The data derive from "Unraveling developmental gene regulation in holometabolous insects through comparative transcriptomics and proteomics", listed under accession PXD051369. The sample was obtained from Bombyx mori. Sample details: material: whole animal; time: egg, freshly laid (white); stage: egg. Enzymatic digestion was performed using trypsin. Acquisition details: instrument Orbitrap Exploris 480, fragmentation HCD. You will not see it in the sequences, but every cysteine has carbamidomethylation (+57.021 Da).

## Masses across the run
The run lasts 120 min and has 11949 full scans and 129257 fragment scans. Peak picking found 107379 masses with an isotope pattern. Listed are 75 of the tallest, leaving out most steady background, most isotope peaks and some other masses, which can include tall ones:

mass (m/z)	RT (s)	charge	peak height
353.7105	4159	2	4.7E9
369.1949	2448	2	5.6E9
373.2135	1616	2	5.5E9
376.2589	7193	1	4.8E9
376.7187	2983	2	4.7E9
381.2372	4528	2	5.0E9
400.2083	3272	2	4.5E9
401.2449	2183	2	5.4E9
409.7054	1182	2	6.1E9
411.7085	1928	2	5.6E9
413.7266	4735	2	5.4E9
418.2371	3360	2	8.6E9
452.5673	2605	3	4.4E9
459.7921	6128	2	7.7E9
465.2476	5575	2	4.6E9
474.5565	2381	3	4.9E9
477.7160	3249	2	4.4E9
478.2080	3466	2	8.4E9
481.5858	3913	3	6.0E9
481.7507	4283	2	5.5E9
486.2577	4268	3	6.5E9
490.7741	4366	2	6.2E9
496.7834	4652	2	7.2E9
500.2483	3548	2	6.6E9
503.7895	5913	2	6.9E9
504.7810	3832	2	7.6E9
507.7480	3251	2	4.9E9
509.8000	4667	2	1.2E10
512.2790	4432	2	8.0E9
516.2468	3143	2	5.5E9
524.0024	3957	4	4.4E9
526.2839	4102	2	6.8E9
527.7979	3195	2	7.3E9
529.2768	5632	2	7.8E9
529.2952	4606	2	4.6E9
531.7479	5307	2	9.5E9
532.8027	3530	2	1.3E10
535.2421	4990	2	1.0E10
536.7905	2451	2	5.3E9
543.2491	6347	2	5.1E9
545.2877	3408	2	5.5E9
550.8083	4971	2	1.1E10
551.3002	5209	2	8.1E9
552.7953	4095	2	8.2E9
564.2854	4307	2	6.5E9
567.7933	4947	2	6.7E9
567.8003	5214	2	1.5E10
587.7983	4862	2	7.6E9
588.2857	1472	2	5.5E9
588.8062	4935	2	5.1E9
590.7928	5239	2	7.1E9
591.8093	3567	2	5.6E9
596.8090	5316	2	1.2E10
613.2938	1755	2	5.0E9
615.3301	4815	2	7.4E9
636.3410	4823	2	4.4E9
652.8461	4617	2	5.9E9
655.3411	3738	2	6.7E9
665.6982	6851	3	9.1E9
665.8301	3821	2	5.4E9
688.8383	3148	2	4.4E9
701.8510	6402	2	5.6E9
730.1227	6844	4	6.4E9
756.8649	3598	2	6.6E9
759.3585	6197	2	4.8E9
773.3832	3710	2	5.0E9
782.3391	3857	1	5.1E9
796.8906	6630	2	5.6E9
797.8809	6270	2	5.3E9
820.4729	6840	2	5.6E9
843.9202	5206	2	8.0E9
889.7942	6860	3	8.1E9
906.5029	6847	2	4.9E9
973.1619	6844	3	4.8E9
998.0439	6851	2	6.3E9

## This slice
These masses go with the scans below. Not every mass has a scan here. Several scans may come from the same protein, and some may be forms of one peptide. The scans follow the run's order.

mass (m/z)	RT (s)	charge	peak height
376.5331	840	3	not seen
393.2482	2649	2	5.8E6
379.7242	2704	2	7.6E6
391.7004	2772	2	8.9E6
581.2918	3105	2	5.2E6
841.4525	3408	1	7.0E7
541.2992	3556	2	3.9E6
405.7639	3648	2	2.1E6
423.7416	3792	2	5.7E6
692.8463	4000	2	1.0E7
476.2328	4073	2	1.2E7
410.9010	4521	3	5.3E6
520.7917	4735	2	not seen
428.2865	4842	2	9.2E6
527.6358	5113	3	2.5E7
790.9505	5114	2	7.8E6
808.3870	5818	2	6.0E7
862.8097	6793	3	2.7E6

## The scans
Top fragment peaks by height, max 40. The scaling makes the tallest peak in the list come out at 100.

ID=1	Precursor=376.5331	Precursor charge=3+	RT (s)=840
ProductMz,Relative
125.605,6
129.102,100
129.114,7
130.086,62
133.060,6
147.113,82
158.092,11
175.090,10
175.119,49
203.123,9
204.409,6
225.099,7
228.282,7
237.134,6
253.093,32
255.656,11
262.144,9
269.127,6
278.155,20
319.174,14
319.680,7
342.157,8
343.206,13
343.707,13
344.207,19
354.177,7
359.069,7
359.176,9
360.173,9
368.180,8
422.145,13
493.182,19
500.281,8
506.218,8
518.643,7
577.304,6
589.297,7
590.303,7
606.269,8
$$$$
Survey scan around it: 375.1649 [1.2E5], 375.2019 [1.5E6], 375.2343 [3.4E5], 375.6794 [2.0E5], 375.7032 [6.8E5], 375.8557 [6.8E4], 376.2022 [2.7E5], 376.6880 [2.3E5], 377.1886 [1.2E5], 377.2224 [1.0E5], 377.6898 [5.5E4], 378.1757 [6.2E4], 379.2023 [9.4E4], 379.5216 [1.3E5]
Matches: none found

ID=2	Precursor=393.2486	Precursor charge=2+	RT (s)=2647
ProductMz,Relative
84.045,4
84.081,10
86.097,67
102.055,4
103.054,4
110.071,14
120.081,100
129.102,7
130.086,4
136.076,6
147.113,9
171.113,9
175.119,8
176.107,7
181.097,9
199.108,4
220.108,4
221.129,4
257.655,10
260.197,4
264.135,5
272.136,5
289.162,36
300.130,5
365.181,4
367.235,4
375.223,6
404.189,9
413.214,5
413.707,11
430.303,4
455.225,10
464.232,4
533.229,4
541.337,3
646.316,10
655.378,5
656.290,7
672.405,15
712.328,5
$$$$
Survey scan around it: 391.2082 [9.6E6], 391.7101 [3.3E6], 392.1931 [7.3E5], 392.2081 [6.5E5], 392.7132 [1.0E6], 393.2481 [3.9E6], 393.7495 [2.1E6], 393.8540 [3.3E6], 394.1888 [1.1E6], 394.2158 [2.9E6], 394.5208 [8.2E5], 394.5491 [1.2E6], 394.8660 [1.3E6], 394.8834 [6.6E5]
Matches: {"INQGLIK": "90%"}
Protein: Serine/threonine-protein phosphatase 2A activator (A0A8R2AJX9)
Ion assignments: [(84.045, "Imm-Q-NH3"), (84.081, "Imm-K-NH3"), (86.097, "Imm-L/I"), (129.102, "y1-H2O"), (130.086, "y1-NH3"), (147.113, "y1"), (260.197, "y2"), (300.130, "int(NQG)"), (413.214, "b4"), (430.303, "y4"), (541.337, "y5-NH3"), (655.378, "y6-NH3"), (672.405, "y6")]

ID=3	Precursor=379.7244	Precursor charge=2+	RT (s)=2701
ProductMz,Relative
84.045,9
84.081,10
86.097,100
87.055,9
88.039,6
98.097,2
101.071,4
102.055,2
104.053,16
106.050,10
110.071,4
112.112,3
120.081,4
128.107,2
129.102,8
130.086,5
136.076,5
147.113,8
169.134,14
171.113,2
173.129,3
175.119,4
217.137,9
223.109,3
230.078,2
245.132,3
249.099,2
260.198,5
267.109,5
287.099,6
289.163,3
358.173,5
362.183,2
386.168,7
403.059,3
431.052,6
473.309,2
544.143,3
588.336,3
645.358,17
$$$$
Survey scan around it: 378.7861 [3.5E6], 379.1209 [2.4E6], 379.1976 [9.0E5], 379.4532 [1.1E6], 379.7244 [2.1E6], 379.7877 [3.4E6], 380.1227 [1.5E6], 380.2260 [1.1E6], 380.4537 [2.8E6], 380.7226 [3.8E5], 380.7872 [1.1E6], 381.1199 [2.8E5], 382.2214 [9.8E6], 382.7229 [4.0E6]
Matches: {"LGDNVLK": "99%"}
Protein: Programmed cell death protein 4 (A0A8R2M764)
Ion assignments: [(84.081, "Imm-K-NH3"), (86.097, "Imm-L/I"), (87.055, "Imm-N"), (88.039, "Imm-D"), (129.102, "y1-H2O"), (130.086, "y1-NH3"), (147.113, "y1"), (171.113, "b2"), (230.078, "int(DN)"), (260.198, "y2"), (287.099, "int(GDN)"), (386.168, "int(GDNV)"), (473.309, "y4"), (588.336, "y5"), (645.358, "y6")]

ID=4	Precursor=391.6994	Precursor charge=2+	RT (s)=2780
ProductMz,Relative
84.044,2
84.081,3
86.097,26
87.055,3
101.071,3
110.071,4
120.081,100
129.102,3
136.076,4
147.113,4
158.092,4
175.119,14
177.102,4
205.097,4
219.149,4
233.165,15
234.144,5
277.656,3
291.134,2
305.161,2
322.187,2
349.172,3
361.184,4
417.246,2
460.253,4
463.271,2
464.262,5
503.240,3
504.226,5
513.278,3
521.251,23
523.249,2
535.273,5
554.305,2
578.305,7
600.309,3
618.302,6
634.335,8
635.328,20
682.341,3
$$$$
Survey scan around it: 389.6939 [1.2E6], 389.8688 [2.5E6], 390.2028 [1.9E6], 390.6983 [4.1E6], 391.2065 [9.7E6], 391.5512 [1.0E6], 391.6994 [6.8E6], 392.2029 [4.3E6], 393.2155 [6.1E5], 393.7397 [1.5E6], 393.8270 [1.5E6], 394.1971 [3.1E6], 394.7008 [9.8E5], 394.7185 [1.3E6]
Matches: {"FGNAAFR": "90%"}
Protein: Serine/threonine-protein phosphatase 2A activator (A0A8R2AJX9)
Ion assignments: [(87.055, "Imm-N"), (120.081, "Imm-F"), (158.092, "y1-NH3"), (175.119, "y1"), (177.102, "a2"), (205.097, "b2"), (305.161, "y2-NH3"), (322.187, "y2"), (464.262, "y4"), (578.305, "y5"), (618.302, "y6-NH3"), (635.328, "y6")]

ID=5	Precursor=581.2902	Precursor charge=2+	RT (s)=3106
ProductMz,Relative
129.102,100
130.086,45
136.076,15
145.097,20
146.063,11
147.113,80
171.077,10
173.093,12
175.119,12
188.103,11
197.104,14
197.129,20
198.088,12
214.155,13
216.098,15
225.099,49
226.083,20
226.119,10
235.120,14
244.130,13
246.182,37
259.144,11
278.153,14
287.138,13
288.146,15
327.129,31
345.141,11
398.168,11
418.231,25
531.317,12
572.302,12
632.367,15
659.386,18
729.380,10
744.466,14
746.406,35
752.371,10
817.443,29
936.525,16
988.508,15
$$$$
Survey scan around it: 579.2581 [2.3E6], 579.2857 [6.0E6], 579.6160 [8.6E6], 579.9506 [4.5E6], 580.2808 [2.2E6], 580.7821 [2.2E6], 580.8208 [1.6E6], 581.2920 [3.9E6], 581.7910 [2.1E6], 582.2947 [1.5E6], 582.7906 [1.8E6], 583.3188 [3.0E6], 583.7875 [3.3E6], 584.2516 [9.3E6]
Matches: {"[+42.0106]-SNTANTIGDVK": "99%"}
Protein: Serine/threonine-protein phosphatase 2A activator (A0A8R2AJX9)
Ion assignments: [(129.102, "y1-H2O"), (130.086, "y1-NH3"), (145.097, "int(TA-CO)"), (147.113, "y1"), (173.093, "int(TA)"), (216.098, "a2"), (226.083, "b2-H2O"), (246.182, "y2"), (327.129, "b3-H2O"), (345.141, "b3"), (398.168, "b4-H2O"), (418.231, "y4"), (531.317, "y5"), (632.367, "y6"), (729.380, "y7-NH3"), (746.406, "y7"), (817.443, "y8")]

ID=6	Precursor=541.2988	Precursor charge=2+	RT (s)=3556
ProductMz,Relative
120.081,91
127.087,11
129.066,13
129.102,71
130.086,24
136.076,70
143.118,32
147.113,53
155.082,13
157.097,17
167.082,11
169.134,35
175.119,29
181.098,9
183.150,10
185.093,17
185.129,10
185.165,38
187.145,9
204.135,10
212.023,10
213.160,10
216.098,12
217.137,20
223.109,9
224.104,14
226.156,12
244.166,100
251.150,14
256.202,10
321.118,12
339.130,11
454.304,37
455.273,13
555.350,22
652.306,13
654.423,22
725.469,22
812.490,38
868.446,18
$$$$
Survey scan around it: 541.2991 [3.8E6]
Matches: {"DGPSAVTPLPK": "99%"}
Protein: Programmed cell death protein 4 (A0A8R2M764)
Ion assignments: [(129.102, "y1-H2O"), (130.086, "y1-NH3"), (147.113, "y1"), (226.156, "y2-H2O"), (244.166, "y2"), (339.130, "b4-H2O"), (454.304, "y4"), (455.273, "y9^2+"), (555.350, "y5"), (654.423, "y6"), (812.490, "y8")]

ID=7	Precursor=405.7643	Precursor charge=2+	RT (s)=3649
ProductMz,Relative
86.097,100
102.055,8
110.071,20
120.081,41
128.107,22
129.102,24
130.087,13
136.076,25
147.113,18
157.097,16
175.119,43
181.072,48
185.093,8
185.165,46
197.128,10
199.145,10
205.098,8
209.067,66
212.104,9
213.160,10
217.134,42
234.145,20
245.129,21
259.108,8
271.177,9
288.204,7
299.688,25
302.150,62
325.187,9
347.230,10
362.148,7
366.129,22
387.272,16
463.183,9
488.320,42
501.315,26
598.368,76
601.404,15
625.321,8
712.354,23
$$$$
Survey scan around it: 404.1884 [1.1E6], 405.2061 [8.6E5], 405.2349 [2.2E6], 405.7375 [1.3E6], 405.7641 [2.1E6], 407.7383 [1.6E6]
Matches: {"IVPNLVR": "90%"}
Protein: AP-1 complex subunit gamma (A0A8R2R069)
Ion assignments: [(86.097, "Imm-L/I"), (175.119, "y1"), (185.165, "a2"), (213.160, "b2"), (299.688, "y5^2+"), (325.187, "int(PNL)"), (387.272, "y3"), (501.315, "y4"), (598.368, "y5")]

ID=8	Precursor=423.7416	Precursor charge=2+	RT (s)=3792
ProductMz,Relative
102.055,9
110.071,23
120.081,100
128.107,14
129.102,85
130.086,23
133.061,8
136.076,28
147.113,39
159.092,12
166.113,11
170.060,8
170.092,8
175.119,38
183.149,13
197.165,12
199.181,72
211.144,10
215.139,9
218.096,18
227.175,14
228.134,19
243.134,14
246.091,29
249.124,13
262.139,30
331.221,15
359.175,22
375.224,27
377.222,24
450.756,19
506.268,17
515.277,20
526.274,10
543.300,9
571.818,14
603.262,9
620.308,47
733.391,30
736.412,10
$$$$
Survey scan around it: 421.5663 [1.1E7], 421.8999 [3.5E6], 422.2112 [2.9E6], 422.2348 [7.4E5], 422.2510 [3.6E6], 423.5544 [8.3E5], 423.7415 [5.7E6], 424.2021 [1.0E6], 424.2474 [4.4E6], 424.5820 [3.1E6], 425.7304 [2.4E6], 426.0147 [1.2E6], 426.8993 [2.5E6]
Matches: {"IINMLDK": "99%"}
Protein: Serine/threonine-protein phosphatase 2A activator (A0A8R2AJX9)
Ion assignments: [(129.102, "y1-H2O"), (130.086, "y1-NH3"), (147.113, "y1"), (199.181, "a2"), (227.175, "b2"), (262.139, "y2"), (359.175, "int(INM)"), (375.224, "y3"), (506.268, "y4"), (620.308, "y5"), (733.391, "y6")]

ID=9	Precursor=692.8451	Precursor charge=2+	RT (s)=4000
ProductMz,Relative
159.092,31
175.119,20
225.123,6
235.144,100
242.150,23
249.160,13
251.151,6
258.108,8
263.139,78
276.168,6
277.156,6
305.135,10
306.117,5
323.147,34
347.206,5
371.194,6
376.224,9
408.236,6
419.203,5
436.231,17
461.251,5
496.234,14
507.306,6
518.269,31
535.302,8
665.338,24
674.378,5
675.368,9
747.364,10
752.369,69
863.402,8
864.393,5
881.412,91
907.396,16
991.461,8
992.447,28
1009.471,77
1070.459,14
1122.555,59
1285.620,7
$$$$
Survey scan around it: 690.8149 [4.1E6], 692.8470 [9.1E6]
Matches: {"VYLQESFGNATR": "99%"}
Protein: Serine/threonine-protein phosphatase 2A activator (A0A8R2AJX9)
Ion assignments: [(175.119, "y1"), (235.144, "a2"), (242.150, "int(LQ)"), (249.160, "int(YL-CO)"), (258.108, "int(QE)"), (263.139, "b2"), (276.168, "y2"), (277.156, "int(YL)"), (347.206, "y3"), (371.194, "int(LQE)"), (376.224, "b3"), (461.251, "y4"), (496.234, "y9-H2O^2+"), (518.269, "y5"), (665.338, "y6"), (752.369, "y7"), (863.402, "y8-H2O"), (864.393, "y8-NH3"), (881.412, "y8"), (991.461, "y9-H2O"), (992.447, "y9-NH3"), (1009.471, "y9"), (1122.555, "y10"), (1285.620, "y11")]

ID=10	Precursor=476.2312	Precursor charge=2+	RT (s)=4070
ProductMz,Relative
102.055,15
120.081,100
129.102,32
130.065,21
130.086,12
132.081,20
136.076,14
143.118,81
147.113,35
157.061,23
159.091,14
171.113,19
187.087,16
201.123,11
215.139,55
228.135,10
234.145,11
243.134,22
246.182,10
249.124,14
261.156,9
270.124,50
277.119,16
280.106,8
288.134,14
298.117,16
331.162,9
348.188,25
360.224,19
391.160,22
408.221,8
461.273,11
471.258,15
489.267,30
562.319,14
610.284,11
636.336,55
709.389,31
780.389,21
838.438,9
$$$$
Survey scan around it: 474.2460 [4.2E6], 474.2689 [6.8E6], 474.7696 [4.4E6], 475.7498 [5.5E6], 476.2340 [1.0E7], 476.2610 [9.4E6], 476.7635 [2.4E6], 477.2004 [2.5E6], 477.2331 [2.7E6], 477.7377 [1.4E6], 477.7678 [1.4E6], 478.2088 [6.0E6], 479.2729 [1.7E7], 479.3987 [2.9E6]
Matches: {"EWFENVK": "98%"}
Protein: Serine/threonine-protein phosphatase 2A activator (A0A8R2AJX9)
Ion assignments: [(102.055, "a1"), (120.081, "Imm-F"), (129.102, "y1-H2O"), (130.086, "y1-NH3"), (147.113, "y1"), (159.091, "Imm-W"), (246.182, "y2"), (288.134, "a2"), (298.117, "b2-H2O"), (360.224, "y3"), (391.160, "int(FEN)"), (471.258, "y4-H2O"), (489.267, "y4"), (636.336, "y5")]
Further peaks fit a co-eluting peptide: LEFTINSK [z=2] - y2 234.145, b2 243.134, y3 348.188, y4 461.273, y5 562.319, y6 709.389

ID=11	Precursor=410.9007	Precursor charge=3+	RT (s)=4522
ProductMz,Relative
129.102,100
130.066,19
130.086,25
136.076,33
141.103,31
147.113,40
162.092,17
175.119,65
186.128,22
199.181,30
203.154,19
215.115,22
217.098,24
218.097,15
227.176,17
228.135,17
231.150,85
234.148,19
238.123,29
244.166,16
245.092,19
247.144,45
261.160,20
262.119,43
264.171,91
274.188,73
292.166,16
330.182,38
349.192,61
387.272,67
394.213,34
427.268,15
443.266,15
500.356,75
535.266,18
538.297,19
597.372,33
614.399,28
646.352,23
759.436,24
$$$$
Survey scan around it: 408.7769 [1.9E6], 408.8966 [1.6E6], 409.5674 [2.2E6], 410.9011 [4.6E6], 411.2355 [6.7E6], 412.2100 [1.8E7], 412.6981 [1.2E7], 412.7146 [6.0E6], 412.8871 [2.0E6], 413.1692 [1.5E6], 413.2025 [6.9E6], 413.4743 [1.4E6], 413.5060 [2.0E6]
Against scan 8, this peptide measures about 384.21 Da heavier. The peaks in common include scan 8's b2. Shifted by that mass: that scan's y2 to 646.352 (y5 here), y3 to 759.436 (y6 here).
Matches: {"IINMLDKIDR": "90%"}
Protein: Serine/threonine-protein phosphatase 2A activator (A0A8R2AJX9)
Ion assignments: [(175.119, "y1"), (199.181, "a2"), (227.176, "b2"), (646.352, "y5"), (759.436, "y6")]

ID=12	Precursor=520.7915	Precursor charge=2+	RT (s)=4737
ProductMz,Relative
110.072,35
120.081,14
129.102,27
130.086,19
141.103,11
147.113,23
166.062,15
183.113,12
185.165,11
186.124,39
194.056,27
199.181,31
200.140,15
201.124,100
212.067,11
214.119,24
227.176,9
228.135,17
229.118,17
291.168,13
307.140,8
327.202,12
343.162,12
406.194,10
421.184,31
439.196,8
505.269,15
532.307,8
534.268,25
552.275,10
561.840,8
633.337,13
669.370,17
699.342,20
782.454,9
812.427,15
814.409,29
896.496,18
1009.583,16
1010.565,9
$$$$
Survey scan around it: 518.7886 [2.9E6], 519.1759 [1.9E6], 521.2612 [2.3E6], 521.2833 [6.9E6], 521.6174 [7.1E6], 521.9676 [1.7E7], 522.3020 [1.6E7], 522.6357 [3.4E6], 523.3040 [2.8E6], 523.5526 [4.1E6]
Matches: unknown

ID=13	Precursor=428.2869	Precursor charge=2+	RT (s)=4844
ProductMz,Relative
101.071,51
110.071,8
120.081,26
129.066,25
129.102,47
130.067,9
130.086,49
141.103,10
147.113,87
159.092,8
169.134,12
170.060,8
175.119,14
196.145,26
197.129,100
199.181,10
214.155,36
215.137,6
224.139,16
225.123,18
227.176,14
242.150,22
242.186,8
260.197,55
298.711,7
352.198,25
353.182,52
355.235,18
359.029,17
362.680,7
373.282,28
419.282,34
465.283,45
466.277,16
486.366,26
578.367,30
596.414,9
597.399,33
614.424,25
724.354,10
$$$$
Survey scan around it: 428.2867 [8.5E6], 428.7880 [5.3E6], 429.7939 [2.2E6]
Matches: {"QIQLLLK": "98%"}
Protein: Programmed cell death protein 4 (A0A8R2M764)
Ion assignments: [(101.071, "a1"), (129.102, "y1-H2O"), (130.086, "y1-NH3"), (147.113, "y1"), (199.181, "int(LL-CO)"), (214.155, "a2"), (224.139, "b2-H2O"), (225.123, "b2-NH3"), (227.176, "int(LL)"), (242.150, "b2"), (242.186, "y2-H2O"), (260.197, "y2"), (352.198, "b3-H2O"), (353.182, "b3-NH3"), (355.235, "int(IQL)"), (373.282, "y3"), (419.282, "parent-H2O^2+"), (465.283, "b4-H2O"), (486.366, "y4"), (578.367, "b5-H2O"), (597.399, "y5-NH3"), (614.424, "y5")]

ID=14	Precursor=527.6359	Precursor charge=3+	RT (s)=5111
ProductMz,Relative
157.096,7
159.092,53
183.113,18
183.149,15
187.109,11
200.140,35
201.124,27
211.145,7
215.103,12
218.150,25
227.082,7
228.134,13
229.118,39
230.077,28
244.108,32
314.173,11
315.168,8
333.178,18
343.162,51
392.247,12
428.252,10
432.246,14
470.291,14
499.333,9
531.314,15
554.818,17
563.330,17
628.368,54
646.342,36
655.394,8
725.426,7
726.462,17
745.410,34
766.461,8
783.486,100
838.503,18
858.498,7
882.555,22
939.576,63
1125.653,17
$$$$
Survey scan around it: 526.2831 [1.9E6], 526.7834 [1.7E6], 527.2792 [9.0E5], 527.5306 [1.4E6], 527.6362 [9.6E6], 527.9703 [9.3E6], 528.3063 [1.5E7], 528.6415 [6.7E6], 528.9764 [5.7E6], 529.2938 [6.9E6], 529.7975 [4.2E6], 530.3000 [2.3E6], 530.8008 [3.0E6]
Matches: {"LDNIWGVGGGIRPVK": "99%"}
Protein: Programmed cell death protein 4 (A0A8R2M764)
Ion assignments: [(157.096, "int(GV)"), (159.092, "Imm-W"), (200.140, "int(NI-CO)"), (201.124, "a2"), (228.134, "int(NI)"), (229.118, "b2"), (230.077, "int(DN)"), (244.108, "int(WG)"), (315.168, "a3"), (343.162, "b3"), (392.247, "y8^2+"), (470.291, "y10^2+"), (499.333, "y4"), (554.818, "y11-NH3^2+"), (563.330, "y11^2+"), (726.462, "y7"), (766.461, "y8-NH3"), (783.486, "y8"), (882.555, "y9"), (939.576, "y10"), (1125.653, "y11")]
Further peaks fit a co-eluting peptide: KVAISEPLVDVVDAK [z=3] - y2 218.150, y3 333.178, y4 432.246, y5 531.314, b6 628.368, y6 646.342, y7 745.410, b8 838.503, y8 858.498

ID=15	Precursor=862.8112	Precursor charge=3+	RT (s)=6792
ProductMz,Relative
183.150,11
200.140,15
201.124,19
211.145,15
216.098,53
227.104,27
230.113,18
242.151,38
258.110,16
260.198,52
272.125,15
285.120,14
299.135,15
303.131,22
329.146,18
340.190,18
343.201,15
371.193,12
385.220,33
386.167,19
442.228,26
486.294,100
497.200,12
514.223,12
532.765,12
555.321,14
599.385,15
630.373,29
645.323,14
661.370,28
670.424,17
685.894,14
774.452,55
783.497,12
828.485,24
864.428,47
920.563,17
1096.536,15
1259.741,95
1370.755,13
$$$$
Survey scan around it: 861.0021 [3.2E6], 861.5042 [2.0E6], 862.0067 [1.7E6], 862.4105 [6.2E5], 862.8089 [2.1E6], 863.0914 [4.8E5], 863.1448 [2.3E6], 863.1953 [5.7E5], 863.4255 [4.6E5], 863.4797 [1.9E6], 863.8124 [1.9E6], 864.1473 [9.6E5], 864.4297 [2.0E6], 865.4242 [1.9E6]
Matches: {"TNSTQLLQEALQPELHLAIPEIK": "90%"}
Protein: Serine/threonine-protein phosphatase 2A activator (A0A8R2AJX9)
Ion assignments: [(183.150, "int(IP-CO)"), (211.145, "int(IP)"), (216.098, "b2"), (227.104, "int(PE)"), (230.113, "int(TQ)"), (242.151, "int(QL)"), (258.110, "int(QE)"), (260.198, "y2"), (285.120, "b3-H2O"), (303.131, "b3"), (329.146, "int(QEA)"), (340.190, "int(PEL)"), (343.201, "int(TQL)"), (371.193, "int(LQE)"), (386.167, "b4-H2O"), (486.294, "y4"), (514.223, "b5-H2O"), (599.385, "y5"), (630.373, "y11^2+"), (645.323, "b6"), (661.370, "int(PELHLA)"), (670.424, "y6"), (685.894, "y12-NH3^2+"), (783.497, "y7"), (920.563, "y8"), (1259.741, "y11"), (1370.755, "y12-NH3")]

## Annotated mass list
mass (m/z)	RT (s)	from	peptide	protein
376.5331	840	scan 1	not assigned	-
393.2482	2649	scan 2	INQGLIK	Serine/threonine-protein phosphatase 2A activator (A0A8R2AJX9)
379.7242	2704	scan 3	LGDNVLK	Programmed cell death protein 4 (A0A8R2M764)
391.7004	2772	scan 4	FGNAAFR	Serine/threonine-protein phosphatase 2A activator (A0A8R2AJX9)
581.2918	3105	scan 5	[+42.0106]-SNTANTIGDVK	Serine/threonine-protein phosphatase 2A activator (A0A8R2AJX9)
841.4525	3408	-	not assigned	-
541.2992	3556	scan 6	DGPSAVTPLPK	Programmed cell death protein 4 (A0A8R2M764)
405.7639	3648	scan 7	IVPNLVR	AP-1 complex subunit gamma (A0A8R2R069)
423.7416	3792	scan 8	IINMLDK	Serine/threonine-protein phosphatase 2A activator (A0A8R2AJX9)
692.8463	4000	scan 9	VYLQESFGNATR	Serine/threonine-protein phosphatase 2A activator (A0A8R2AJX9)
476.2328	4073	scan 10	EWFENVK	Serine/threonine-protein phosphatase 2A activator (A0A8R2AJX9)
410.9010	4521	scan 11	IINMLDKIDR	Serine/threonine-protein phosphatase 2A activator (A0A8R2AJX9)
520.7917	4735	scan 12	not assigned	-
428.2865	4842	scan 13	QIQLLLK	Programmed cell death protein 4 (A0A8R2M764)
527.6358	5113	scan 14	LDNIWGVGGGIRPVK	Programmed cell death protein 4 (A0A8R2M764)
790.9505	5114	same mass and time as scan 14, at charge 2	LDNIWGVGGGIRPVK	Programmed cell death protein 4 (A0A8R2M764)
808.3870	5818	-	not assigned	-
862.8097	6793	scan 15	TNSTQLLQEALQPELHLAIPEIK	Serine/threonine-protein phosphatase 2A activator (A0A8R2AJX9)

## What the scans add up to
- Scans 2, 4, 5, 8, 9, 10, 11 and 15: 8 peptides of Serine/threonine-protein phosphatase 2A activator (A0A8R2AJX9). These scans cover residues 2-12, 80-89, 103-151 and 291-297 of its 328 residues.
- Scans 3, 6, 13 and 14: 4 peptides of Programmed cell death protein 4 (A0A8R2M764). These scans cover residues 50-60, 281-295, 300-306 and 409-415 of its 443 residues.